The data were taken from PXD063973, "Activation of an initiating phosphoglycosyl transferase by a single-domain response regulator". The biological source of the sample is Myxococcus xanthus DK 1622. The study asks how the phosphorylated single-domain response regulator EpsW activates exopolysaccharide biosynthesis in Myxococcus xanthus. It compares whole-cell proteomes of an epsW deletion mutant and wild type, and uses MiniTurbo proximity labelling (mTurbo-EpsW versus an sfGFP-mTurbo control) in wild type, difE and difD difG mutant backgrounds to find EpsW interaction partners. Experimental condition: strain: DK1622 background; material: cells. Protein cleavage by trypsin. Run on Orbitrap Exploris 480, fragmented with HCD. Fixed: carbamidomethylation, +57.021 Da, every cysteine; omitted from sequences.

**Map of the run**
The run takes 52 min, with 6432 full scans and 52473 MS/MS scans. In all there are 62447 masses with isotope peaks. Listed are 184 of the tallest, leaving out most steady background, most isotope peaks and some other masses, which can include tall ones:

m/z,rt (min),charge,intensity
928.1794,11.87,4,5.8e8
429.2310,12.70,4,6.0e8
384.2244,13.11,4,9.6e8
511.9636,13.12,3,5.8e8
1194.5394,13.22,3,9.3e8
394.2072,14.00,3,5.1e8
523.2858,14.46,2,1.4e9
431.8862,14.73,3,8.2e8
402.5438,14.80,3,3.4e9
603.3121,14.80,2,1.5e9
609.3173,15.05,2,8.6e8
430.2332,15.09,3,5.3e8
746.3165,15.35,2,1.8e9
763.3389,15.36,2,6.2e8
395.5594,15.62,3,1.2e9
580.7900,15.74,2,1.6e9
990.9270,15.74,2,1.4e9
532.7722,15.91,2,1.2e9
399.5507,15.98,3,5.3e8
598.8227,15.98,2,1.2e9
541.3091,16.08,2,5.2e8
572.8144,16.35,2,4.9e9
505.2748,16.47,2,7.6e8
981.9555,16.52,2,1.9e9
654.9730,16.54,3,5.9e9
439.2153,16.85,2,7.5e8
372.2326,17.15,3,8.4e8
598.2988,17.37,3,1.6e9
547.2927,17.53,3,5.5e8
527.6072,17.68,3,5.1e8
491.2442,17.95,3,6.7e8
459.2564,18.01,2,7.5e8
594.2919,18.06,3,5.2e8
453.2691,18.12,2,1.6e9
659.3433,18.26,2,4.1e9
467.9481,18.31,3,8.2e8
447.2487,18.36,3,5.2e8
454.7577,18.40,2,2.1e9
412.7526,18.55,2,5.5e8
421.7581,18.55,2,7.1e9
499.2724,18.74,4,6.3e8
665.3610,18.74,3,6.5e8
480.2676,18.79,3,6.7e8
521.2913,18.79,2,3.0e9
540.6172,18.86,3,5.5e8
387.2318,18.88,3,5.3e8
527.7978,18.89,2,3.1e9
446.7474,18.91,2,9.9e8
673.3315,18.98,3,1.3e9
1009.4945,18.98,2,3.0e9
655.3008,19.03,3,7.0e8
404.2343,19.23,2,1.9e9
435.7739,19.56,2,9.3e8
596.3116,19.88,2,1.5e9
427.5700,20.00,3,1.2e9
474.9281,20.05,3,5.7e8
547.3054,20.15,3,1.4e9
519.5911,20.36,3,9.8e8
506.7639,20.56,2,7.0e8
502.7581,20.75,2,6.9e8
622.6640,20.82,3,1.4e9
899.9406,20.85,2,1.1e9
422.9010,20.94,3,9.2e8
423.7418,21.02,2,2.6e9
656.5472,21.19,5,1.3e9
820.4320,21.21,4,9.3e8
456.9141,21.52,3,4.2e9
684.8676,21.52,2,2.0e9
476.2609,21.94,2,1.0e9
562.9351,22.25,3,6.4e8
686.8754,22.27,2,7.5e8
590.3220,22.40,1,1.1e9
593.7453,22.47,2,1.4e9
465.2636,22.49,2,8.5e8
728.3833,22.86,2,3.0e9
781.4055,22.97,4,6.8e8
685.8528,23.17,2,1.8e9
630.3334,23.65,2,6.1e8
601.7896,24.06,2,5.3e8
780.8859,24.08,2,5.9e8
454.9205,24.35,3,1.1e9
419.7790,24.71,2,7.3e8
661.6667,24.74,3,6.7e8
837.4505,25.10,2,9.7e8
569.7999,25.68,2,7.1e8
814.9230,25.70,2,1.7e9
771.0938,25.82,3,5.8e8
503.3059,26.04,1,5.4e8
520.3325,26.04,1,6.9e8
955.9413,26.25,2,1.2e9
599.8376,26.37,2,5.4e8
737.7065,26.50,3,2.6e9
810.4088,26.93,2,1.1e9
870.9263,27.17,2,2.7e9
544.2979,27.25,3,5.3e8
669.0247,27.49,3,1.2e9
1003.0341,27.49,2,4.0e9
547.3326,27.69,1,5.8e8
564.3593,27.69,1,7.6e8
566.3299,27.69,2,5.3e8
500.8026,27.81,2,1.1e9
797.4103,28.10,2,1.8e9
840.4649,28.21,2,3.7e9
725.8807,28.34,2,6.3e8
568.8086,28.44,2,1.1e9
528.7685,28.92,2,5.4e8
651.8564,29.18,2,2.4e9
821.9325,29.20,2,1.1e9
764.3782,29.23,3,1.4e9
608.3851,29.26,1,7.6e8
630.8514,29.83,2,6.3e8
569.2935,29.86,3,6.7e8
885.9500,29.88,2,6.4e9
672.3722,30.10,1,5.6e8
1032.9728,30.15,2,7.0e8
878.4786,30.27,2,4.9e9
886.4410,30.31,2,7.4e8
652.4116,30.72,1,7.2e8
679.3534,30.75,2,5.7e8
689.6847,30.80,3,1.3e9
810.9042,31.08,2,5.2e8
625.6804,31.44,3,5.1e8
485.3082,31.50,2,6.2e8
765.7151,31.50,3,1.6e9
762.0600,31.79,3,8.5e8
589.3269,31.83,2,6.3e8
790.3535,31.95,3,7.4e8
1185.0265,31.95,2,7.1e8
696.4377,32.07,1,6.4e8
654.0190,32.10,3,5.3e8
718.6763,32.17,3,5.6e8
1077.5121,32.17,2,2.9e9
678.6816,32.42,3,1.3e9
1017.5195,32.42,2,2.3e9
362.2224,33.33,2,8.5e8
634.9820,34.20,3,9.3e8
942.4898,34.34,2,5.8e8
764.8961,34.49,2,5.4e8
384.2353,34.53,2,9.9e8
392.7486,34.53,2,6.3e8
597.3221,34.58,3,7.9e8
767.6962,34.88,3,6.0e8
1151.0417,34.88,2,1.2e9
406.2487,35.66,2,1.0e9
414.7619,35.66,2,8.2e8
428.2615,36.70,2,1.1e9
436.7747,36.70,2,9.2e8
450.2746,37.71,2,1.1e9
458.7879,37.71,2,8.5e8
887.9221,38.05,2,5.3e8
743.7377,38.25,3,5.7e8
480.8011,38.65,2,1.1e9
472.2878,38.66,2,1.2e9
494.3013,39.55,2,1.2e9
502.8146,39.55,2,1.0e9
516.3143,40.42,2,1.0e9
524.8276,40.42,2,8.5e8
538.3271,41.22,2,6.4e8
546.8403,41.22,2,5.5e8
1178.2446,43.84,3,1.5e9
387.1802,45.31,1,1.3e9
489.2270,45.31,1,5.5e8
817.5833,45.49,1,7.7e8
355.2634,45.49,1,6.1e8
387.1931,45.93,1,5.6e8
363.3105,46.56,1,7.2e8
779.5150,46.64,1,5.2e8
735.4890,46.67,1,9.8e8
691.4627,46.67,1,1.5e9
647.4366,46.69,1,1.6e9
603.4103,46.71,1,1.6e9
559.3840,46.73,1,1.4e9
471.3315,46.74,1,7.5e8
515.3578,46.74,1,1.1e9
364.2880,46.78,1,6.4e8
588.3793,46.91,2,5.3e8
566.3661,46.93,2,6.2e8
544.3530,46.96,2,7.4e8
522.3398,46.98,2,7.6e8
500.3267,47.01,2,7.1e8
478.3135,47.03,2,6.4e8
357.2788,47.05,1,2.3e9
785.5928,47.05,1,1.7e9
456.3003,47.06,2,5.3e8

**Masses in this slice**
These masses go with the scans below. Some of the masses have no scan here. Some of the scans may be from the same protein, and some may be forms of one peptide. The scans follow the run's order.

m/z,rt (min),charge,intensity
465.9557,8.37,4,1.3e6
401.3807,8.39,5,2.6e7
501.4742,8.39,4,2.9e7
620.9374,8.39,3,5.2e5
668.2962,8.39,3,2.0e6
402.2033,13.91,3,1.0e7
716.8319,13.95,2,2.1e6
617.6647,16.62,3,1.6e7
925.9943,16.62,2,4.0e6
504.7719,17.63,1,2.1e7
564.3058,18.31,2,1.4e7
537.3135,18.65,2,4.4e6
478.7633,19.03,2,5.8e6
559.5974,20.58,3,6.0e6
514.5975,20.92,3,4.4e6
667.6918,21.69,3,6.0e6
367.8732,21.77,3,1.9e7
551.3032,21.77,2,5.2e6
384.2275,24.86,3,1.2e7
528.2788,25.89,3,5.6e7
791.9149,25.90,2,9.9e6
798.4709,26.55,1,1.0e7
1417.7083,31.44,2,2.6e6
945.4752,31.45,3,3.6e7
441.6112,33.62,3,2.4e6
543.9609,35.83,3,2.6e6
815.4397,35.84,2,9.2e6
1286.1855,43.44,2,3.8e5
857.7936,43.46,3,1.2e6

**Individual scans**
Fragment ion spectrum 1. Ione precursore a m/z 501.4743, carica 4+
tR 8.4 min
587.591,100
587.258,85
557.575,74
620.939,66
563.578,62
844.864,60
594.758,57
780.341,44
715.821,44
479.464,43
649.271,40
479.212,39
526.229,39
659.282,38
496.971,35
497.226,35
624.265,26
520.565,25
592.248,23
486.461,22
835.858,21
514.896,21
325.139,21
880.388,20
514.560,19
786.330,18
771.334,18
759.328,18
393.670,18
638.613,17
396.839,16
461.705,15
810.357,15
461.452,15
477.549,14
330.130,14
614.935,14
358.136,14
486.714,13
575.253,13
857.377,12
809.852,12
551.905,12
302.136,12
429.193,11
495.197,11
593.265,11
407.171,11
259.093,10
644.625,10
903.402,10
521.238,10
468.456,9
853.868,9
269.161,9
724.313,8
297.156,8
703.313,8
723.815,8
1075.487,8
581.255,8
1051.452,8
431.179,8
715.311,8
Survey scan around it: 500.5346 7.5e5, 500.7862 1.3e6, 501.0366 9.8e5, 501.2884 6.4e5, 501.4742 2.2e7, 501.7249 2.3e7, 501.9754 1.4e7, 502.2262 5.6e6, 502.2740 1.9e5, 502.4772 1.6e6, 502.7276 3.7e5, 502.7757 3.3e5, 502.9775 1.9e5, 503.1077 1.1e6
Peak identities:
* 358.136 = y3
* 495.197 = y4
* 592.248 = y5
* 649.271 = y6
* 325.139 = y6++
* 786.330 = y7
* 393.670 = y7++
* 857.377 = y8
* 429.193 = y8++
* 1051.452 = y10
* 526.229 = y10++
* 594.758 = y11++
* 396.839 = y11+++
* 659.282 = y12++
* 715.821 = y13++
* 477.549 = y13+++
* 780.341 = y14++
* 520.565 = y14+++
* 844.864 = y15++
* 563.578 = y15+++
* 880.388 = y16++
* 587.258 = y16+++
* 620.939 = y17+++
* 644.625 = y18+++
* 587.591 = b17+++
* 771.334 = y14-H2O++
* 835.858 = y15-H2O++
* 297.156 = b4-H2O
* 496.971 = p-H2O++++
* 497.226 = p-NH3++++
* 259.093 = int. EE
* 302.136 = int. TAE
* 330.130 = int. AEE
* 407.171 = int. GPHD
* 431.179 = int. TAEE
Likeliest peptide: AATAEELEHGHAHGPHDSH
Posterior probability: 0.99
Protein: Peptidyl-prolyl cis-trans isomerase (BHS09_18915, A0AAE6KWD1)

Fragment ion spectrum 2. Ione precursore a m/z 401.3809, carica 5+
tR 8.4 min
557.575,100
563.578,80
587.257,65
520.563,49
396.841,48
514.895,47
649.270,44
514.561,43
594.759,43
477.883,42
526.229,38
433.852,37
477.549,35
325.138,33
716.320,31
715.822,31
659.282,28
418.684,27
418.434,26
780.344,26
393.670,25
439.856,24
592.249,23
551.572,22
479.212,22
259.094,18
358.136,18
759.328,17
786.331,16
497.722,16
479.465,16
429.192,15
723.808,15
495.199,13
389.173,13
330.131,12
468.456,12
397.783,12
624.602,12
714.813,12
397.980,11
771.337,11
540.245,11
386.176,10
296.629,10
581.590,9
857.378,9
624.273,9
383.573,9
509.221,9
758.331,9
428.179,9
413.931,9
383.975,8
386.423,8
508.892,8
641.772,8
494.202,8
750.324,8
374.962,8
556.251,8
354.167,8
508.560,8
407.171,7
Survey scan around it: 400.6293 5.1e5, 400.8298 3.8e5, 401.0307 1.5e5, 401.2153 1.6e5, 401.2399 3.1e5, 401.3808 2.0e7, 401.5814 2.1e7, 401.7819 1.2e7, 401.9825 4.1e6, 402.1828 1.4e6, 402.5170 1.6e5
Same neutral mass as scan 1, in a different charge state and at about the same time. The peaks in common include scan 1's y11+++, y12++, y13++, y13+++, y14++, y14+++, y15+++ and y16+++.
Peak identities:
* 358.136 = y3
* 495.199 = y4
* 592.249 = y5
* 296.629 = y5++
* 649.270 = y6
* 325.138 = y6++
* 786.331 = y7
* 393.670 = y7++
* 857.378 = y8
* 429.192 = y8++
* 497.722 = y9++
* 526.229 = y10++
* 594.759 = y11++
* 396.841 = y11+++
* 659.282 = y12++
* 439.856 = y12+++
* 715.822 = y13++
* 477.549 = y13+++
* 780.344 = y14++
* 520.563 = y14+++
* 563.578 = y15+++
* 587.257 = y16+++
* 771.337 = y14-H2O++
* 397.783 = p-H2O^5
* 397.980 = p-NH3^5
* 259.094 = int. EE
* 330.131 = int. AEE
* 407.171 = int. GPHD
* 477.883 = y13+++ isotope
* 716.320 = y13++ isotope
Likeliest peptide: AATAEELEHGHAHGPHDSH
Posterior probability: 0.99
Protein: Peptidyl-prolyl cis-trans isomerase (BHS09_18915, A0AAE6KWD1)

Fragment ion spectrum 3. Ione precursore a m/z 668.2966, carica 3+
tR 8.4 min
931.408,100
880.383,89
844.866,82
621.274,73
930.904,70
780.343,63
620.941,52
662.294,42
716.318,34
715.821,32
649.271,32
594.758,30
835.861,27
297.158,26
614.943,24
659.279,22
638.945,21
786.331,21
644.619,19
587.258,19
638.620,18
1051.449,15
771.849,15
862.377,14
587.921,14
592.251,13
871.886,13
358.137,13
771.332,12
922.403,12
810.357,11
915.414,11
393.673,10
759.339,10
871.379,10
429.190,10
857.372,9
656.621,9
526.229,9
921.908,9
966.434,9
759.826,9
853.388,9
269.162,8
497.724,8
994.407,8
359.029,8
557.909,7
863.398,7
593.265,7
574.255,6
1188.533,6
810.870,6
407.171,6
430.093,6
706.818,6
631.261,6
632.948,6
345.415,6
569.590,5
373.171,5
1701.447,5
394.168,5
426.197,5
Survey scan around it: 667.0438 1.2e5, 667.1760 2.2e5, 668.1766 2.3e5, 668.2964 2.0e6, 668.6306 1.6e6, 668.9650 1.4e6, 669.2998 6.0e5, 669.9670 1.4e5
Same neutral mass as scan 1, in a different charge state and at about the same time. Shared peaks include scan 1's y12++, y13++, y14++, y15++, y16++, y16+++, y17+++ and y18+++.
Peak identities:
* 358.137 = y3
* 592.251 = y5
* 649.271 = y6
* 786.331 = y7
* 393.673 = y7++
* 857.372 = y8
* 429.190 = y8++
* 1051.449 = y10
* 526.229 = y10++
* 594.758 = y11++
* 659.279 = y12++
* 715.821 = y13++
* 780.343 = y14++
* 844.866 = y15++
* 880.383 = y16++
* 587.258 = y16+++
* 930.904 = y17++
* 620.941 = y17+++
* 966.434 = y18++
* 644.619 = y18+++
* 631.261 = y6-H2O
* 706.818 = y13-H2O++
* 771.332 = y14-H2O++
* 835.861 = y15-H2O++
* 871.379 = y16-H2O++
* 921.908 = y17-H2O++
* 297.158 = b4-H2O
* 426.197 = b5-H2O
* 871.886 = b17-H2O++
* 915.414 = b18-H2O++
* 662.294 = p-H2O+++
* 373.171 = int. ATAE
* 407.171 = int. GPHD
* 621.274 = y17+++ isotope
* 716.318 = y13++ isotope
* 922.403 = y17-H2O++ isotope
* 931.408 = y17++ isotope
Likeliest peptide: AATAEELEHGHAHGPHDSH
Posterior probability: 0.99
Protein: Peptidyl-prolyl cis-trans isomerase (BHS09_18915, A0AAE6KWD1)

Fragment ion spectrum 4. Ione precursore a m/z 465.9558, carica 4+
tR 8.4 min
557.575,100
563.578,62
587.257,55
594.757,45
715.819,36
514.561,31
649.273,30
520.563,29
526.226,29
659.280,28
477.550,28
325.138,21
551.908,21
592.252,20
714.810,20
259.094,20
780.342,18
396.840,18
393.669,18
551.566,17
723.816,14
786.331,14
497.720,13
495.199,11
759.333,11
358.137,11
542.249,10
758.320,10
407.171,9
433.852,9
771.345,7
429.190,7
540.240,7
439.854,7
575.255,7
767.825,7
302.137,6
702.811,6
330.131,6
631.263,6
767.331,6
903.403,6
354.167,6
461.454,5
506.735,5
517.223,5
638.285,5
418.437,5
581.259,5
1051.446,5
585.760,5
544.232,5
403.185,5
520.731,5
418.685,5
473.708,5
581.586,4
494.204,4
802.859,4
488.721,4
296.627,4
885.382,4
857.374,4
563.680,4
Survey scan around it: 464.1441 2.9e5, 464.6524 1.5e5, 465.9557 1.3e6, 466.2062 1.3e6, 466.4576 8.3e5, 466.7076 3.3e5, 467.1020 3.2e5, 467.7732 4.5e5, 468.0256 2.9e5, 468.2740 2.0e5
Against scan 3, the neutral mass is about 142.07 Da lighter. The two peak together, so the shorter may have broken off the longer in the ion source. Shared peaks include scan 3's y8++, y10, y10++, y11++, y12++, y13++, y14++ and y16+++.
Peak identities:
* 358.137 = y3
* 495.199 = y4
* 592.252 = y5
* 296.627 = y5++
* 649.273 = y6
* 325.138 = y6++
* 786.331 = y7
* 393.669 = y7++
* 857.374 = y8
* 429.190 = y8++
* 497.720 = y9++
* 1051.446 = y10
* 526.226 = y10++
* 594.757 = y11++
* 396.840 = y11+++
* 659.280 = y12++
* 439.854 = y12+++
* 715.819 = y13++
* 477.550 = y13+++
* 780.342 = y14++
* 520.563 = y14+++
* 563.578 = y15+++
* 587.257 = y16+++
* 302.137 = b3
* 540.240 = b15+++
* 631.263 = y6-H2O
* 517.223 = y10-H2O++
* 585.760 = y11-H2O++
* 771.345 = y14-H2O++
* 461.454 = p-H2O++++
* 259.094 = int. EE
* 330.131 = int. AEE
* 403.185 = int. HGHA
* 407.171 = int. GPHD
Likeliest peptide: TAEELEHGHAHGPHDSH
Posterior probability: 0.99
Protein: Peptidyl-prolyl cis-trans isomerase (BHS09_18915, A0AAE6KWD1)

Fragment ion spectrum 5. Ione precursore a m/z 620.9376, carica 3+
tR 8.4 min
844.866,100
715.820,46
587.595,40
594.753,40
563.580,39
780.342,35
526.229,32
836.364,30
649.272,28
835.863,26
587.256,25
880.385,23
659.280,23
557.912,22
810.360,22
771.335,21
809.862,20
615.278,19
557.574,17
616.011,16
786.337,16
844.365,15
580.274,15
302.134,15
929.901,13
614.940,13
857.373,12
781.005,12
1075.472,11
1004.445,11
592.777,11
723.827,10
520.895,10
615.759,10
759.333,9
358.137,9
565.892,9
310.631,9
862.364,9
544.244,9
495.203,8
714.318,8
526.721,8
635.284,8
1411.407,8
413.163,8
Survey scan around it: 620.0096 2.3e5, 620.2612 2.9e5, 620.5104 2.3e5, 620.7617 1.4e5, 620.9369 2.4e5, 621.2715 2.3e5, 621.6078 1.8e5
The same neutral mass as scan 4, at another charge and at about the same time. Shared peaks include that scan's y8, y10++, y11++, y12++, y13++, y14++, y15+++ and y16+++.
Peak identities:
* 358.137 = y3
* 495.203 = y4
* 649.272 = y6
* 786.337 = y7
* 857.373 = y8
* 526.229 = y10++
* 594.753 = y11++
* 659.280 = y12++
* 715.820 = y13++
* 780.342 = y14++
* 844.866 = y15++
* 563.580 = y15+++
* 880.385 = y16++
* 587.256 = y16+++
* 302.134 = b3
* 810.360 = b7
* 1004.445 = b9
* 1075.472 = b10
* 635.284 = b12++
* 809.862 = b15++
* 771.335 = y14-H2O++
* 835.863 = y15-H2O++
* 413.163 = b4-H2O
* 844.365 = b16-H2O++
* 614.940 = p-H2O+++
* 587.595 = y16+++ isotope
* 615.278 = p-H2O+++ isotope
* 836.364 = y15-H2O++ isotope
Likeliest peptide: TAEELEHGHAHGPHDSH
Posterior probability: 0.99
Protein: Peptidyl-prolyl cis-trans isomerase (BHS09_18915, A0AAE6KWD1)

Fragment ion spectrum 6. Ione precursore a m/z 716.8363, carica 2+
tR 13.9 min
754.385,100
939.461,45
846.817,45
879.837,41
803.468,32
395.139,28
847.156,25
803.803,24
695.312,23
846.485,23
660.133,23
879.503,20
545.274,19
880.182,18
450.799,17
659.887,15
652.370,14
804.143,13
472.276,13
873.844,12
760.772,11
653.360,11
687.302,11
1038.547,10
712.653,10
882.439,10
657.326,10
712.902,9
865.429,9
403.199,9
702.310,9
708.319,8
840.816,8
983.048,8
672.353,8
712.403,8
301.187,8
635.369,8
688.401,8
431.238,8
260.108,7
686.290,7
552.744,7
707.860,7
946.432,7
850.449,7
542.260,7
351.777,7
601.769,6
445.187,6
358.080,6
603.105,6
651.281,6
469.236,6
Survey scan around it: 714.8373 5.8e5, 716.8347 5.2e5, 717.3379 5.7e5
Peak identities:
* 431.238 = y4
* 657.326 = y6
* 754.385 = y7
* 882.439 = y8
* 939.461 = y9
* 1038.547 = y10
* 395.139 = b3
* 542.260 = y5-H2O
* 865.429 = y8-NH3
* 708.319 = p-NH3++
* 445.187 = int. CVGQ
Likeliest peptide: YACVGQPPEAANR
Posterior probability: 0.99
Protein: DUF2378 family protein (MXAN_2387, Q1D9R6)

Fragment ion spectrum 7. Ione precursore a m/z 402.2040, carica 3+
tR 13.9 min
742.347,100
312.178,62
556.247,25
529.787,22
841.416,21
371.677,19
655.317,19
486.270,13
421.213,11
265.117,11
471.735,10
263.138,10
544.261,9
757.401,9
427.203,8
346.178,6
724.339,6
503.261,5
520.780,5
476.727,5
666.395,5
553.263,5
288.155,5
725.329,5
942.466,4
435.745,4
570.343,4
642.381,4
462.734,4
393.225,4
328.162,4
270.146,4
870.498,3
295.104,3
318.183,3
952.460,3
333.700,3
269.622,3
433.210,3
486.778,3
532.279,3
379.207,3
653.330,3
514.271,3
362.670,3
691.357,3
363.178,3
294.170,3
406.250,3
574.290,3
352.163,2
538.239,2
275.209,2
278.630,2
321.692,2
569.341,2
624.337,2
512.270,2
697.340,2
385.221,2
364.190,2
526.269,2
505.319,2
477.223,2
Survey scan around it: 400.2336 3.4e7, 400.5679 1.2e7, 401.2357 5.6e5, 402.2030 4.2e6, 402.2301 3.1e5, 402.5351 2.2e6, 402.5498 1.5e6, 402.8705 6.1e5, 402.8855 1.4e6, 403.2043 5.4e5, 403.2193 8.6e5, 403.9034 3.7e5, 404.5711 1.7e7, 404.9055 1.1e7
Peak identities:
* 312.178 = y2
* 427.203 = y3
* 556.247 = y4
* 278.630 = y4++
* 655.317 = y5
* 328.162 = y5++
* 742.347 = y6
* 371.677 = y6++
* 841.416 = y7
* 421.213 = y7++
* 942.466 = y8
* 471.735 = y8++
* 553.263 = y9++
* 263.138 = b2
* 364.190 = b3
* 294.170 = y2-H2O
* 538.239 = y4-H2O
* 269.622 = y4-H2O++
* 724.339 = y6-H2O
* 725.329 = y6-NH3
* 362.670 = y6-H2O++
* 462.734 = y8-H2O++
* 544.261 = y9-H2O++
* 346.178 = b3-H2O
* 532.279 = b5-H2O
* 265.117 = int. YT
* 270.146 = int. TVS-H2O
* 288.155 = int. TVS
Likeliest peptide: VYTVSVEDHR
Posterior probability: 0.99
Protein: histidine kinase (MXAN_0712, Q1DEE3)

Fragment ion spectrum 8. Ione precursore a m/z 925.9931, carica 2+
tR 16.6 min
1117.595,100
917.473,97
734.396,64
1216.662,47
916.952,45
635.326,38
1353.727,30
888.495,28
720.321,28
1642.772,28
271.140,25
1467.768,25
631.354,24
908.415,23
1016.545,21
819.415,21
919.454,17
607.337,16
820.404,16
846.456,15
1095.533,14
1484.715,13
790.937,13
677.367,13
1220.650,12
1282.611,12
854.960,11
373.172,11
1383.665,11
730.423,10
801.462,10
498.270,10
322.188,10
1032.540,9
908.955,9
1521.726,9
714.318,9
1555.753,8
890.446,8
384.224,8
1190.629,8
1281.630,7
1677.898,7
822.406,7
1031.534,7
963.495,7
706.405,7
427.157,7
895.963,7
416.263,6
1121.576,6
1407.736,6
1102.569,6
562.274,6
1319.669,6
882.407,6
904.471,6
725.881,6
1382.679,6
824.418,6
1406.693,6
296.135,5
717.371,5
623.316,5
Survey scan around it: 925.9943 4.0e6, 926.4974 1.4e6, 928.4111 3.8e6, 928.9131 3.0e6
Peak identities:
* 416.263 = y3
* 631.354 = y5
* 730.423 = y6
* 801.462 = y7
* 888.495 = y8
* 1016.545 = y9
* 1117.595 = y10
* 1216.662 = y11
* 1353.727 = y12
* 677.367 = y12++
* 1467.768 = y13
* 790.937 = y14++
* 854.960 = y15++
* 271.140 = b3
* 384.224 = b4
* 498.270 = b5
* 635.326 = b6
* 734.396 = b7
* 963.495 = b9
* 1121.576 = b11
* 1220.650 = b12
* 725.881 = y13-NH3++
* 846.456 = y15-NH3++
* 717.371 = b7-NH3
* 1032.540 = b10-H2O
* 607.337 = a6
* 706.405 = a7
* 917.473 = p-NH3++
Likeliest peptide: AAQLNHVTQSAVSQQIR
Posterior probability: 0.99
Protein: Transcriptional regulator, LysR family (MXAN_1402, Q1DCG4)

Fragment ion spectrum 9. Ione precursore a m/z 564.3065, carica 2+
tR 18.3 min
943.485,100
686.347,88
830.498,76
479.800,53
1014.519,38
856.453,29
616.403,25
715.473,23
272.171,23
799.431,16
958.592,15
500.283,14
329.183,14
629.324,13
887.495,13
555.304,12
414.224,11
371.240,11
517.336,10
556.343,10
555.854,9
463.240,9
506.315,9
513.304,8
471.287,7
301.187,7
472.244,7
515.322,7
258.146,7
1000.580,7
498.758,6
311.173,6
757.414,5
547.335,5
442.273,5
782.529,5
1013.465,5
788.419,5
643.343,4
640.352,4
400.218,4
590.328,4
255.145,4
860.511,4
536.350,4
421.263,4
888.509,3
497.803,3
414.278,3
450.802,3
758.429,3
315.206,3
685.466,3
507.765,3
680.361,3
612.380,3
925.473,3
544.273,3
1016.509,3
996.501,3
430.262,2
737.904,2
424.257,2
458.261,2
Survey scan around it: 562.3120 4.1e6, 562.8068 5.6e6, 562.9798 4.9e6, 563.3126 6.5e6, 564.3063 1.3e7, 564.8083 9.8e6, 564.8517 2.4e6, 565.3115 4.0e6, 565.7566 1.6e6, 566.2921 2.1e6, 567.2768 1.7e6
Peak identities:
* 272.171 = y2
* 371.240 = y3
* 500.283 = y4
* 629.324 = y5
* 686.347 = y6
* 799.431 = y7
* 400.218 = y7++
* 943.485 = y9
* 472.244 = y9++
* 1014.519 = y10
* 507.765 = y10++
* 329.183 = b4
* 442.273 = b5
* 856.453 = b9
* 255.145 = y2-NH3
* 925.473 = y9-H2O
* 463.240 = y9-H2O++
* 996.501 = y10-H2O
* 498.758 = y10-H2O++
* 311.173 = b4-H2O
* 424.257 = b5-H2O
* 301.187 = a4
* 555.304 = p-H2O++
* 258.146 = int. SGL
Likeliest peptide: IASGLGEEVPR
Posterior probability: 0.99
Protein: histidine kinase (MXAN_0712, Q1DEE3)

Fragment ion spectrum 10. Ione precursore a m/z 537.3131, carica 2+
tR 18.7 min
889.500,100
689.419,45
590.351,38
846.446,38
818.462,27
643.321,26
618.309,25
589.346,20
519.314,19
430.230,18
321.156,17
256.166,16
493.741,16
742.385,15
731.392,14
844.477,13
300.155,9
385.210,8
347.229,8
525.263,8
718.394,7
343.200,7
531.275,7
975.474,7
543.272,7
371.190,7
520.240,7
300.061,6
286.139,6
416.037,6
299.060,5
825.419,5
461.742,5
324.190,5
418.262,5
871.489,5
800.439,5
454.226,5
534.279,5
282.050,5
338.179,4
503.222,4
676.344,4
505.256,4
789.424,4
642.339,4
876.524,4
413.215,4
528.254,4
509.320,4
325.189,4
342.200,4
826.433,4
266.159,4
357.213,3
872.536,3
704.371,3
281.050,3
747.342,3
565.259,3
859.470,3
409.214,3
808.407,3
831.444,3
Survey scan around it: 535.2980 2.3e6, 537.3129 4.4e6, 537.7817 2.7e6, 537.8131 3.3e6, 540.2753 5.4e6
Peak identities:
* 347.229 = y3
* 418.262 = y4
* 519.314 = y5
* 590.351 = y6
* 689.419 = y7
* 818.462 = y8
* 889.500 = y9
* 256.166 = b3
* 385.210 = b4
* 871.489 = y9-H2O
* 357.213 = a4
* 300.155 = int. AEV
* 343.200 = int. VATA
* 371.190 = int. AEVA
Likeliest peptide: AIAEVATAVTK
Posterior probability: 0.99
Protein: histidine kinase (MXAN_0712, Q1DEE3)

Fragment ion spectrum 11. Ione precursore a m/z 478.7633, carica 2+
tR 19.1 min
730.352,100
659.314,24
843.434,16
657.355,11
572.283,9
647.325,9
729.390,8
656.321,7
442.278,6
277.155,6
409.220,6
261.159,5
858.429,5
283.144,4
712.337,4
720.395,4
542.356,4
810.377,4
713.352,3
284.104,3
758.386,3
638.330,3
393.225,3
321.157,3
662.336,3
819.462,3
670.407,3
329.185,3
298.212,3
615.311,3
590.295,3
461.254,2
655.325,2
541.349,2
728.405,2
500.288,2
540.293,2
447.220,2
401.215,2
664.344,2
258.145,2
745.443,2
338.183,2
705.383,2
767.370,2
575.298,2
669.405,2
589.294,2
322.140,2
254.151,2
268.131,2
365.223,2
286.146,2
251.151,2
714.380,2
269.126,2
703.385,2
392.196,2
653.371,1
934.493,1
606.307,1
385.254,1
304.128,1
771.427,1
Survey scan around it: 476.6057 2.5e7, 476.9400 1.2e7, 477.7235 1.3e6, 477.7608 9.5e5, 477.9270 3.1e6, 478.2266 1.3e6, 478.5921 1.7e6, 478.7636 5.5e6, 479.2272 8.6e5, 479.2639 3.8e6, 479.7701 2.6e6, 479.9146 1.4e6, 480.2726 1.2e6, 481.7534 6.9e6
Peak identities:
* 338.183 = y2
* 409.220 = y3
* 572.283 = y4
* 659.314 = y5
* 730.352 = y6
* 843.434 = y7
* 298.212 = b3
* 321.157 = y2-NH3
* 392.196 = y3-NH3
* 712.337 = y6-H2O
* 304.128 = int. ASY-H2O
* 322.140 = int. ASY
Likeliest peptide: LLASYAYR
Posterior probability: 0.99
Protein: histidine kinase (MXAN_0712, Q1DEE3)

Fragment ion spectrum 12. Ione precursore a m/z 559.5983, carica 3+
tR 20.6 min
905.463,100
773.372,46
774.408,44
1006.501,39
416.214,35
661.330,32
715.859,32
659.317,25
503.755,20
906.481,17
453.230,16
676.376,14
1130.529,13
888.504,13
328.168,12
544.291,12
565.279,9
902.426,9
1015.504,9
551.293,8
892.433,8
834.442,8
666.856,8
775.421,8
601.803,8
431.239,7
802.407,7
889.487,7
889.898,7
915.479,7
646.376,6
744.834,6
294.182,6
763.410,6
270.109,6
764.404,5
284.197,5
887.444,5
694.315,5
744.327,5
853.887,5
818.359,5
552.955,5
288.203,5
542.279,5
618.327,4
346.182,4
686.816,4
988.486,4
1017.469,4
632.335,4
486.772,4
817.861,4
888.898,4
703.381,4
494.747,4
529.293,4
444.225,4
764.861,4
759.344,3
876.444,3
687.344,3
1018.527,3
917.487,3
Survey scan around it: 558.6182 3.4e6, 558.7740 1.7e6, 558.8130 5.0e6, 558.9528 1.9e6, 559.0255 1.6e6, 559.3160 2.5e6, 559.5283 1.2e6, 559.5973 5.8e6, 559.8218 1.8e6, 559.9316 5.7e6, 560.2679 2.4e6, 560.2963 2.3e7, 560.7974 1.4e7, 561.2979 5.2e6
Peak identities:
* 416.214 = y4
* 529.293 = y5
* 486.772 = y9++
* 544.291 = y10++
* 601.803 = y11++
* 659.317 = y12++
* 715.859 = y13++
* 773.372 = y14++
* 764.861 = y14-NH3++
* 270.109 = int. PGD
Likeliest peptide: MDIDDDRSSILPGDK
Posterior probability: 0.99
Protein: histidine kinase (MXAN_0712, Q1DEE3)
Probably mixed in: ITMLTEHFK (2+), giving y2 294.182, b3 346.182, y3 431.239, y5 661.330, y8 1006.501

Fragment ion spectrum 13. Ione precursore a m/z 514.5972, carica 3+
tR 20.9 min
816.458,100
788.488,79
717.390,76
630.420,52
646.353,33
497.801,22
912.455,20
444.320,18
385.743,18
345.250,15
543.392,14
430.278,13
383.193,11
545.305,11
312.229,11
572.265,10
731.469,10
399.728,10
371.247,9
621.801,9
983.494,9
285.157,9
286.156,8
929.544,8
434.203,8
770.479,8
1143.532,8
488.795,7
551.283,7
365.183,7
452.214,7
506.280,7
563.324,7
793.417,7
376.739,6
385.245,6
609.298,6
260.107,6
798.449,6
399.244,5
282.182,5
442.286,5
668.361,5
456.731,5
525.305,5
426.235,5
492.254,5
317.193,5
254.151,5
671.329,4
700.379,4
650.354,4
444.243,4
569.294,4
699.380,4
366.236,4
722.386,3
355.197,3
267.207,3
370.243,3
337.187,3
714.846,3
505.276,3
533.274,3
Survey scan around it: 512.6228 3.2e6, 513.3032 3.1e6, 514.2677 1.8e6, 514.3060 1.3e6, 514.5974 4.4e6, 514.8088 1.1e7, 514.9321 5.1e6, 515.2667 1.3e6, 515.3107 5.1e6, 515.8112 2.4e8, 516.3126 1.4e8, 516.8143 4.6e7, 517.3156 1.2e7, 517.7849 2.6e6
Peak identities:
* 563.324 = y5
* 700.379 = y6
* 912.455 = y8
* 456.731 = y8++
* 983.494 = y9
* 492.254 = y9++
* 1143.532 = y10
* 572.265 = y10++
* 621.801 = y11++
* 671.329 = y12++
* 714.846 = y13++
* 545.305 = y5-H2O
* 282.182 = b3-H2O
Likeliest peptide: LSVVCAPDHPFATK
Posterior probability: 0.90
Protein: Transcriptional regulator, LysR family (MXAN_1402, Q1DCG4)
Probably mixed in: VLVATDIAAR (2+), giving b3 312.229, y3 317.193, y4 430.278, y6 646.353, y7 717.390, y8 816.458, y9 929.544

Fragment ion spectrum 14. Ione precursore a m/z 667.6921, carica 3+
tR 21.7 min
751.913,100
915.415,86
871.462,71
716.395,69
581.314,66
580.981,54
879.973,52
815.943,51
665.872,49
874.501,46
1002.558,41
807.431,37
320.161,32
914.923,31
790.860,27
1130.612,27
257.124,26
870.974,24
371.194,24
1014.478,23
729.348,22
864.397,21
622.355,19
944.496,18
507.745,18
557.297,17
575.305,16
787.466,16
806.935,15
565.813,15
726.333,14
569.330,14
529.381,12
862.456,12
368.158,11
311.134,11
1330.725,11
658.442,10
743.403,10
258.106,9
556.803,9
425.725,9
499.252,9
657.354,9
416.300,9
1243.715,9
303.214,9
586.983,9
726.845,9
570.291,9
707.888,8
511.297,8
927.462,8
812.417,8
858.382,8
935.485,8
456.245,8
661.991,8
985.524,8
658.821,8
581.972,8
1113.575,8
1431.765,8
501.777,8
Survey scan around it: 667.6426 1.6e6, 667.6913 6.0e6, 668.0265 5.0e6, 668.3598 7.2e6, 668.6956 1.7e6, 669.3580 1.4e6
Peak identities:
* 303.214 = y2
* 416.300 = y3
* 529.381 = y4
* 787.466 = y6
* 874.501 = y7
* 1002.558 = y8
* 501.777 = y8++
* 1130.612 = y9
* 565.813 = y9++
* 1243.715 = y10
* 622.355 = y10++
* 1330.725 = y11
* 665.872 = y11++
* 1431.765 = y12
* 716.395 = y12++
* 751.913 = y13++
* 815.943 = y14++
* 879.973 = y15++
* 586.983 = y15+++
* 944.496 = y16++
* 371.194 = b3
* 499.252 = b4
* 570.291 = b5
* 871.462 = b8
* 985.524 = y8-NH3
* 556.803 = y9-H2O++
* 557.297 = y9-NH3++
* 657.354 = y11-NH3++
* 707.888 = y12-NH3++
* 743.403 = y13-NH3++
* 806.935 = y14-H2O++
* 807.431 = y14-NH3++
* 870.974 = y15-H2O++
* 935.485 = y16-H2O++
* 257.124 = int. QQ
Likeliest peptide: LEQQATSLQQSEELLKR
Posterior probability: 0.99
Protein: histidine kinase (MXAN_0712, Q1DEE3)

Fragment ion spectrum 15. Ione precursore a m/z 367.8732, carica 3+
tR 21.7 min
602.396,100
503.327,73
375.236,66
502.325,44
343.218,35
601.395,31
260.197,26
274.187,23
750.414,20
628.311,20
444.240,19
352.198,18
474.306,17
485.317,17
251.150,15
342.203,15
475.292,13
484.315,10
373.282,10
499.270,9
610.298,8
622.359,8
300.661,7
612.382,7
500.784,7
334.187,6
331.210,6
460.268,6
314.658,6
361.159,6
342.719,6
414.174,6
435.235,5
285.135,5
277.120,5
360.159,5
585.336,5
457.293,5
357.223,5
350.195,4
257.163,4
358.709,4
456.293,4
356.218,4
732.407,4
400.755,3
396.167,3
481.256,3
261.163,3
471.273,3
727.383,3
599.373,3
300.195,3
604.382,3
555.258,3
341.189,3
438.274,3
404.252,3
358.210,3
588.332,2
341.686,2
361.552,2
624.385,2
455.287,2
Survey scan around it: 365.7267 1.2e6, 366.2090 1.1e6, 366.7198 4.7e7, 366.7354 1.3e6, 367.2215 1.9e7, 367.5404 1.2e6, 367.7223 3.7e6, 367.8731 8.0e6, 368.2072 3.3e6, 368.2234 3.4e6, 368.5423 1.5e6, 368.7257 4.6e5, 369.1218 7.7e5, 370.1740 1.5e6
Peak identities:
* 274.187 = y2
* 375.236 = y3
* 474.306 = y4
* 750.414 = y6
* 444.240 = y7++
* 500.784 = y8++
* 352.198 = b3
* 499.270 = b4
* 628.311 = b5
* 314.658 = b5++
* 727.383 = b6
* 257.163 = y2-NH3
* 357.223 = y3-H2O
* 358.210 = y3-NH3
* 456.293 = y4-H2O
* 585.336 = y5-H2O
* 732.407 = y6-H2O
* 435.235 = y7-H2O++
* 334.187 = b3-H2O
* 481.256 = b4-H2O
* 610.298 = b5-H2O
* 471.273 = a4
* 300.195 = int. VTV
Likeliest peptide: TLHFEVTVR
Posterior probability: 0.99
Protein: Peptidyl-prolyl cis-trans isomerase (BHS09_18915, A0AAE6KWD1)

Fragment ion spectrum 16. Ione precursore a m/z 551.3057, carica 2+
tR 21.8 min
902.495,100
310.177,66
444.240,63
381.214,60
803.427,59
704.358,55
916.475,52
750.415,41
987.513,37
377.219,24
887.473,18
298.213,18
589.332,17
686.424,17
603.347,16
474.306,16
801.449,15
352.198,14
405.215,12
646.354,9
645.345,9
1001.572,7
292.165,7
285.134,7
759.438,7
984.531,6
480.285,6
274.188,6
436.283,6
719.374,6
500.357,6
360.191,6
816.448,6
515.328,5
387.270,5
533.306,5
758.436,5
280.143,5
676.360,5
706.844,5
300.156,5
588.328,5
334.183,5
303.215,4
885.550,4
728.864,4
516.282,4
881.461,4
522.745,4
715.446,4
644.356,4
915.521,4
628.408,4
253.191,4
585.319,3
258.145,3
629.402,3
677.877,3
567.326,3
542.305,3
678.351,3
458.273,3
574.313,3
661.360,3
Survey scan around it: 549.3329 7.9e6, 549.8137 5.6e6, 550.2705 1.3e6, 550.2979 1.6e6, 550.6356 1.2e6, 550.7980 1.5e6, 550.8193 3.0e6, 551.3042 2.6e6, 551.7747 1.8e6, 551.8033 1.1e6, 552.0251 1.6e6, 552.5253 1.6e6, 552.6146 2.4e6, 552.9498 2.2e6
Same neutral mass as scan 15, in a different charge state and at about the same time. The peaks in common include that scan's b3, y2, y4, y6 and y7++.
Peak identities:
* 274.188 = y2
* 474.306 = y4
* 603.347 = y5
* 750.415 = y6
* 887.473 = y7
* 444.240 = y7++
* 352.198 = b3
* 542.305 = p-H2O++
Likeliest peptide: TLHFEVTVR
Posterior probability: 0.99
Protein: Peptidyl-prolyl cis-trans isomerase (BHS09_18915, A0AAE6KWD1)
Probably mixed in: VVVVDDSIVR (2+), giving b3 298.213, y3 387.270, y5 589.332, y6 704.358, y7 803.427, y8 902.495

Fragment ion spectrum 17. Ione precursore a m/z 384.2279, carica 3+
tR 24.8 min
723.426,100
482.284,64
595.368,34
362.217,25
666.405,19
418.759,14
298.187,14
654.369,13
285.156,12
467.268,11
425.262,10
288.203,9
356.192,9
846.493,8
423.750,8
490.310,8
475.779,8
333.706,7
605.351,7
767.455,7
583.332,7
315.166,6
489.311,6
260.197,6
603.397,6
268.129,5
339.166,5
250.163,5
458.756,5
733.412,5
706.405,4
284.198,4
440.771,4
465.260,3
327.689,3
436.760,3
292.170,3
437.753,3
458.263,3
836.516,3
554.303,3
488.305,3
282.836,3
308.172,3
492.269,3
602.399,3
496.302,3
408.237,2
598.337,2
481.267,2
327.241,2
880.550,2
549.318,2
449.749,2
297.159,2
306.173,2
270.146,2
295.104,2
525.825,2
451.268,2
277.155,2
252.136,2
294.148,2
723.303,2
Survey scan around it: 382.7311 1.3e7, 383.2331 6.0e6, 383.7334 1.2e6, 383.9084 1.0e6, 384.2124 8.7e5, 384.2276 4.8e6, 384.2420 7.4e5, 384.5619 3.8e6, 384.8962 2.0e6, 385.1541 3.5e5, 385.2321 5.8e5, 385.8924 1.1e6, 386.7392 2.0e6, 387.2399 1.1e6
Peak identities:
* 288.203 = y2
* 425.262 = y3
* 482.284 = y4
* 595.368 = y5
* 298.187 = y5++
* 666.405 = y6
* 333.706 = y6++
* 723.426 = y7
* 362.217 = y7++
* 836.516 = y8
* 418.759 = y8++
* 475.779 = y9++
* 315.166 = b3
* 408.237 = y3-NH3
* 465.260 = y4-NH3
* 706.405 = y7-NH3
* 297.159 = b3-H2O
* 285.156 = int. NLG
* 308.172 = int. IGH
* 356.192 = int. NLGA
Likeliest peptide: SLNLGAIGHLR
Posterior probability: 0.99
Protein: histidine kinase (MXAN_0712, Q1DEE3)
Probably mixed in: VGLLLASHLAR (3+), giving y4 496.302, y5 583.332, y6 654.369, y7 767.455

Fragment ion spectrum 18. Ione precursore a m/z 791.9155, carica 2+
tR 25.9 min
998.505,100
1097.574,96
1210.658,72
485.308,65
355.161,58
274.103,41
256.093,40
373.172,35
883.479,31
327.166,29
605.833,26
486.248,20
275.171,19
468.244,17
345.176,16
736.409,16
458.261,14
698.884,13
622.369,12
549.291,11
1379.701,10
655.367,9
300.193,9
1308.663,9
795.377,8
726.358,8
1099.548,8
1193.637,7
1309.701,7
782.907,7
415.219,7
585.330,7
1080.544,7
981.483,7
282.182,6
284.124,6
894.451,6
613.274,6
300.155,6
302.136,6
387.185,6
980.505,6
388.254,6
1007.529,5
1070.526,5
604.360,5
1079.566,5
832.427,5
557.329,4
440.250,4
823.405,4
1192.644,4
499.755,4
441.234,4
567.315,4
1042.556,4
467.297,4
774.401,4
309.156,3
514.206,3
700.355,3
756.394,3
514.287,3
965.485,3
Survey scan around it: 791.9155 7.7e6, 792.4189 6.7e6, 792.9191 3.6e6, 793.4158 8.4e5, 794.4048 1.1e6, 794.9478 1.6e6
Peak identities:
* 275.171 = y3
* 388.254 = y4
* 485.308 = y5
* 622.369 = y6
* 736.409 = y7
* 883.479 = y8
* 998.505 = y9
* 499.755 = y9++
* 1097.574 = y10
* 549.291 = y10++
* 1210.658 = y11
* 605.833 = y11++
* 655.367 = y12++
* 698.884 = y13++
* 756.394 = y14++
* 274.103 = b3
* 373.172 = b4
* 585.330 = b6
* 700.355 = b7
* 1308.663 = b12
* 1379.701 = b13
* 980.505 = y9-H2O
* 981.483 = y9-NH3
* 1079.566 = y10-H2O
* 1080.544 = y10-NH3
* 1192.644 = y11-H2O
* 1193.637 = y11-NH3
* 256.093 = b3-H2O
* 355.161 = b4-H2O
* 468.244 = b5-H2O
* 567.315 = b6-H2O
* 345.176 = a4
* 557.329 = a6
* 782.907 = p-H2O++
* 282.182 = int. PLA
* 284.124 = int. DSV-H2O
* 300.193 = int. SVL
* 302.136 = int. DSV
* 415.219 = int. DSVL
* 514.206 = int. DFNH
Likeliest peptide: ADSVLVDFNHPLAGK
Posterior probability: 0.99
Protein: Peptidyl-prolyl cis-trans isomerase (BHS09_18915, A0AAE6KWD1)

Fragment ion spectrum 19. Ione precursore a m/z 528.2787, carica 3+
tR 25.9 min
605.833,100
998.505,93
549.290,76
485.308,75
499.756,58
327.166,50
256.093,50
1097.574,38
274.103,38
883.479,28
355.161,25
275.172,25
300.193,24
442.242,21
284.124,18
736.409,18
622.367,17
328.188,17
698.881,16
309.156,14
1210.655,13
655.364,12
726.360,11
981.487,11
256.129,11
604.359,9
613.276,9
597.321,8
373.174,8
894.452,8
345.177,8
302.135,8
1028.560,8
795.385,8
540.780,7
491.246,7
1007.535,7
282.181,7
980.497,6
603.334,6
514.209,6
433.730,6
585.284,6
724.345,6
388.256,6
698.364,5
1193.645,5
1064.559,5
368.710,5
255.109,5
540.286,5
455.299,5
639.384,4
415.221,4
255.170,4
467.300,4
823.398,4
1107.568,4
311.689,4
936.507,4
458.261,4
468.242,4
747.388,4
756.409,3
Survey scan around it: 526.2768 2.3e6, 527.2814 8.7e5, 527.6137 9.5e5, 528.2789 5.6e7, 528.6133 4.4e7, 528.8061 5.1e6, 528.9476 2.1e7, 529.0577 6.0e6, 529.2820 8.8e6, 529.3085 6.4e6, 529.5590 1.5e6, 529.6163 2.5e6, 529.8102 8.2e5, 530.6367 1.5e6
The same neutral mass as scan 18, in a different charge state and at about the same time. The peaks in common include that scan's y9, y9++, y10, y10++, y11, y11++, y12++ and y13++.
Peak identities:
* 275.172 = y3
* 388.256 = y4
* 485.308 = y5
* 622.367 = y6
* 311.689 = y6++
* 736.409 = y7
* 368.710 = y7++
* 883.479 = y8
* 442.242 = y8++
* 998.505 = y9
* 499.756 = y9++
* 1097.574 = y10
* 549.290 = y10++
* 1210.655 = y11
* 605.833 = y11++
* 655.364 = y12++
* 698.881 = y13++
* 274.103 = b3
* 373.174 = b4
* 433.730 = y8-NH3++
* 980.497 = y9-H2O
* 981.487 = y9-NH3
* 491.246 = y9-NH3++
* 540.286 = y10-H2O++
* 540.780 = y10-NH3++
* 597.321 = y11-NH3++
* 747.388 = y14-H2O++
* 256.093 = b3-H2O
* 355.161 = b4-H2O
* 468.242 = b5-H2O
* 345.177 = a4
* 282.181 = int. PLA
* 284.124 = int. DSV-H2O
* 300.193 = int. SVL
* 302.135 = int. DSV
* 328.188 = int. LVD
* 415.221 = int. DSVL
Likeliest peptide: ADSVLVDFNHPLAGK
Posterior probability: 0.99
Protein: Peptidyl-prolyl cis-trans isomerase (BHS09_18915, A0AAE6KWD1)

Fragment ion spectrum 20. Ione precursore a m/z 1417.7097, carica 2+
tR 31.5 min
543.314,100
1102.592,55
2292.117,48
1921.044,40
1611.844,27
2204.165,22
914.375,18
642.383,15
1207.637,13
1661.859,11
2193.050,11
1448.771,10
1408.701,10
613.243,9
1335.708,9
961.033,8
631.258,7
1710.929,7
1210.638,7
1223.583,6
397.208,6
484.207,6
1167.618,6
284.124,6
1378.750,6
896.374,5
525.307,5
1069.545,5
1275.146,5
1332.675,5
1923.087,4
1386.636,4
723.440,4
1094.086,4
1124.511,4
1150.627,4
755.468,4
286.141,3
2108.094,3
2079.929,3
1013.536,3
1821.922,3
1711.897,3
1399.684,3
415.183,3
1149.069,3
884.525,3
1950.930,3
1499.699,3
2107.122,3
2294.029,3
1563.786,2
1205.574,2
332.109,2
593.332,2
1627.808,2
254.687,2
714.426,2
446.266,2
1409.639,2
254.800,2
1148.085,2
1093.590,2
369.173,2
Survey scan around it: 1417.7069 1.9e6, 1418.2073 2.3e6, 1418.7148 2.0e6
Peak identities:
* 446.266 = y4
* 543.314 = y5
* 642.383 = y6
* 755.468 = y7
* 884.525 = y8
* 1013.536 = y9
* 1150.627 = y10
* 1207.637 = y11
* 1335.708 = y12
* 1448.771 = y13
* 1611.844 = y14
* 1710.929 = y15
* 1921.044 = y17
* 961.033 = y17++
* 2107.122 = y19
* 2204.165 = y20
* 1102.592 = y20++
* 1210.638 = y22++
* 1275.146 = y23++
* 1332.675 = y24++
* 286.141 = b3
* 415.183 = b4
* 631.258 = b6
* 914.375 = b9
* 1124.511 = b11
* 1223.583 = b12
* 1386.636 = b13
* 1627.808 = b15
* 1950.930 = b18
* 2079.929 = b19
* 2193.050 = b20
* 2292.117 = b21
* 525.307 = y5-H2O
* 1093.590 = y20-H2O++
* 1094.086 = y20-NH3++
* 484.207 = b5-H2O
* 613.243 = b6-H2O
* 896.374 = b9-H2O
* 1205.574 = b12-H2O
* 1408.701 = p-H2O++
* 284.124 = int. EPG
* 332.109 = int. DES
* 397.208 = int. GEPL
* 593.332 = int. PGEPLV
* 714.426 = int. PLVYLQ
Likeliest peptide: AVDESEPGEPLVYLQGHEEIVPGLEK
Posterior probability: 0.99
Protein: Peptidyl-prolyl cis-trans isomerase (BHS09_18915, A0AAE6KWD1)

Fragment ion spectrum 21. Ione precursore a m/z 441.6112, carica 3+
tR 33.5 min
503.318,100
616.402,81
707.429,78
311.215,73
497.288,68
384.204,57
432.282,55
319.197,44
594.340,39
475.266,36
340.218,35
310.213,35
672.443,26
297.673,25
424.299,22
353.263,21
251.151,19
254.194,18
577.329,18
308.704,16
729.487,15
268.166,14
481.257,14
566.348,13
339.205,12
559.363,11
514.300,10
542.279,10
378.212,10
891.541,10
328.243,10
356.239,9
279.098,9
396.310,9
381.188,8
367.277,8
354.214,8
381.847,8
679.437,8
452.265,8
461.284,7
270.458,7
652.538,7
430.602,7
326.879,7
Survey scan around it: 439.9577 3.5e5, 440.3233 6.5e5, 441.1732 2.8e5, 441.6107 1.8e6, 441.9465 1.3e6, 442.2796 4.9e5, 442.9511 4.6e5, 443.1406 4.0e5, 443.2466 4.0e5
Peak identities:
* 319.197 = y3
* 432.282 = y4
* 503.318 = y5
* 616.402 = y6
* 308.704 = y6++
* 729.487 = y7
* 384.204 = b3
* 497.288 = b4
* 594.340 = b5
* 297.673 = b5++
* 707.429 = b6
* 354.214 = b6++
* 891.541 = b8
* 356.239 = y7-H2O++
* 566.348 = a5
* 251.151 = int. HL
* 461.284 = int. HLPI
Likeliest peptide: FVHLPILALTAK
Posterior probability: 0.99
Protein: histidine kinase (MXAN_0712, Q1DEE3)

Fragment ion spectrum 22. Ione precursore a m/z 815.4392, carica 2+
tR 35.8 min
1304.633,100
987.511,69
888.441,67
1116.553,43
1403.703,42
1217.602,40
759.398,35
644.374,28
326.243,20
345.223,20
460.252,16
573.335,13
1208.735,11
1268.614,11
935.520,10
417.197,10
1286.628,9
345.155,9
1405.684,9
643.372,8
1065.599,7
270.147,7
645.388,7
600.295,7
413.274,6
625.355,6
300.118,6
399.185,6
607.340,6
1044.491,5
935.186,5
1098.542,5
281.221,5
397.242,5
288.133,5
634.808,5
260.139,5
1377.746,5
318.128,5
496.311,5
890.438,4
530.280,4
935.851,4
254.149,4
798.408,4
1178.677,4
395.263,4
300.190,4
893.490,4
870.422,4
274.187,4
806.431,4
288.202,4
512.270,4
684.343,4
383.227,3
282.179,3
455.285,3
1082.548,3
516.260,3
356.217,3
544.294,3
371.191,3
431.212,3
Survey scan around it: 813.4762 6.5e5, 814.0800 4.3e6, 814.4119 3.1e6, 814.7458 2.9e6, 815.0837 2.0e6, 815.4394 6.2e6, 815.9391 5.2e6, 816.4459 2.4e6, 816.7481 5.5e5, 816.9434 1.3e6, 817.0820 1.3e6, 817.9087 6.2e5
Peak identities:
* 274.187 = y2
* 345.223 = y3
* 460.252 = y4
* 573.335 = y5
* 644.374 = y6
* 759.398 = y7
* 888.441 = y8
* 987.511 = y9
* 1116.553 = y10
* 1217.602 = y11
* 1304.633 = y12
* 1403.703 = y13
* 326.243 = b3
* 413.274 = b4
* 643.372 = b6
* 870.422 = y8-H2O
* 1098.542 = y10-H2O
* 600.295 = y11-H2O++
* 1286.628 = y12-H2O
* 395.263 = b4-H2O
* 496.311 = b5-H2O
* 625.355 = b6-H2O
* 806.431 = p-H2O++
* 282.179 = int. LVS-H2O
* 300.118 = int. STE-H2O
* 300.190 = int. LVS
* 318.128 = int. STE
* 371.191 = int. ALDA
* 417.197 = int. VSTE
Likeliest peptide: LLVSTEVEDALDAVR
Posterior probability: 0.99
Protein: histidine kinase (MXAN_0712, Q1DEE3)

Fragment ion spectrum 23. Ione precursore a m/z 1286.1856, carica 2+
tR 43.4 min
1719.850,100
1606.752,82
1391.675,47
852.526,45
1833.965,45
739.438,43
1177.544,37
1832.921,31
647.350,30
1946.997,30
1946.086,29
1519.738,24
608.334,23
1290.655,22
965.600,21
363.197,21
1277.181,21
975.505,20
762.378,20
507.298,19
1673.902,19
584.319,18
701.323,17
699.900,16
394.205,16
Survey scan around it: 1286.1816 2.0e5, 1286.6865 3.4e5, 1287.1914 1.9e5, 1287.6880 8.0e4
Peak identities:
* 363.197 = y3
* 647.350 = y6
* 762.378 = y7
* 1177.544 = y11
* 1391.675 = y13
* 1519.738 = y14
* 1606.752 = y15
* 1719.850 = y16
* 1832.921 = y17
* 739.438 = b7
* 852.526 = b8
* 965.600 = b9
* 608.334 = b6-H2O
* 1277.181 = p-H2O++
Likeliest peptide: TPLNSLLILSQTLSDNVDGNLTSR
Posterior probability: 0.90
Protein: histidine kinase (MXAN_0712, Q1DEE3)

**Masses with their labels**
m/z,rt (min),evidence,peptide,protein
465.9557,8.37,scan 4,TAEELEHGHAHGPHDSH,Peptidyl-prolyl cis-trans isomerase (A0AAE6KWD1)
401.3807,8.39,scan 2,AATAEELEHGHAHGPHDSH,Peptidyl-prolyl cis-trans isomerase (A0AAE6KWD1)
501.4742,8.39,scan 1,AATAEELEHGHAHGPHDSH,Peptidyl-prolyl cis-trans isomerase (A0AAE6KWD1)
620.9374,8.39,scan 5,TAEELEHGHAHGPHDSH,Peptidyl-prolyl cis-trans isomerase (A0AAE6KWD1)
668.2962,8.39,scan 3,AATAEELEHGHAHGPHDSH,Peptidyl-prolyl cis-trans isomerase (A0AAE6KWD1)
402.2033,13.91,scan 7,VYTVSVEDHR,histidine kinase (Q1DEE3)
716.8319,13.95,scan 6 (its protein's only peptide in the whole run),YACVGQPPEAANR,DUF2378 family protein (Q1D9R6) (rests on one peptide)
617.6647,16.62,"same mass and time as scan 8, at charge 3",AAQLNHVTQSAVSQQIR,"Transcriptional regulator, LysR family (Q1DCG4)"
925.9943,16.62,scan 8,AAQLNHVTQSAVSQQIR,"Transcriptional regulator, LysR family (Q1DCG4)"
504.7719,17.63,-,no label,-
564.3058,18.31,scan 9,IASGLGEEVPR,histidine kinase (Q1DEE3)
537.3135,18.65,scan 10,AIAEVATAVTK,histidine kinase (Q1DEE3)
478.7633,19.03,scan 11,LLASYAYR,histidine kinase (Q1DEE3)
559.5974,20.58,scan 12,MDIDDDRSSILPGDK,histidine kinase (Q1DEE3)
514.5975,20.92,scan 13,LSVVCAPDHPFATK,"Transcriptional regulator, LysR family (Q1DCG4)"
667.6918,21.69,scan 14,LEQQATSLQQSEELLKR,histidine kinase (Q1DEE3)
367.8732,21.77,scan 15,TLHFEVTVR,Peptidyl-prolyl cis-trans isomerase (A0AAE6KWD1)
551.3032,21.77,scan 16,TLHFEVTVR,Peptidyl-prolyl cis-trans isomerase (A0AAE6KWD1)
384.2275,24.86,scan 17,SLNLGAIGHLR,histidine kinase (Q1DEE3)
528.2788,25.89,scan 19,ADSVLVDFNHPLAGK,Peptidyl-prolyl cis-trans isomerase (A0AAE6KWD1)
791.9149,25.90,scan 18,ADSVLVDFNHPLAGK,Peptidyl-prolyl cis-trans isomerase (A0AAE6KWD1)
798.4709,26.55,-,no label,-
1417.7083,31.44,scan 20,AVDESEPGEPLVYLQGHEEIVPGLEK,Peptidyl-prolyl cis-trans isomerase (A0AAE6KWD1)
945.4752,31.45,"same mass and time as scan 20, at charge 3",AVDESEPGEPLVYLQGHEEIVPGLEK,Peptidyl-prolyl cis-trans isomerase (A0AAE6KWD1)
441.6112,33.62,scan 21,FVHLPILALTAK,histidine kinase (Q1DEE3)
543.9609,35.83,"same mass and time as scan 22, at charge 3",LLVSTEVEDALDAVR,histidine kinase (Q1DEE3)
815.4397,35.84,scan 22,LLVSTEVEDALDAVR,histidine kinase (Q1DEE3)
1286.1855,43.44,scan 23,TPLNSLLILSQTLSDNVDGNLTSR,histidine kinase (Q1DEE3)
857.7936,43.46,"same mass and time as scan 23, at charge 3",TPLNSLLILSQTLSDNVDGNLTSR,histidine kinase (Q1DEE3)

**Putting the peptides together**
- Scans 1, 2, 3, 4, 5, 15, 16, 18, 19 and 20: 5 peptides of Peptidyl-prolyl cis-trans isomerase (BHS09_18915, A0AAE6KWD1). These scans cover residues 22-47, 115-138 and 142-160 of its 160 residues.
- Scans 7, 9, 10, 11, 12, 14, 17, 21, 22 and 23: 10 peptides of histidine kinase (MXAN_0712, Q1DEE3). These scans cover residues 958-968, 1064-1071, 1109-1119, 1200-1216, 1283-1306, 1550-1564, 1590-1604, 1640-1649, 1652-1662 and 1904-1915 of its 1967 residues.
- Scans 8 and 13: 2 peptides of Transcriptional regulator, LysR family (MXAN_1402, Q1DCG4). These scans cover residues 21-37 and 165-178 of its 302 residues.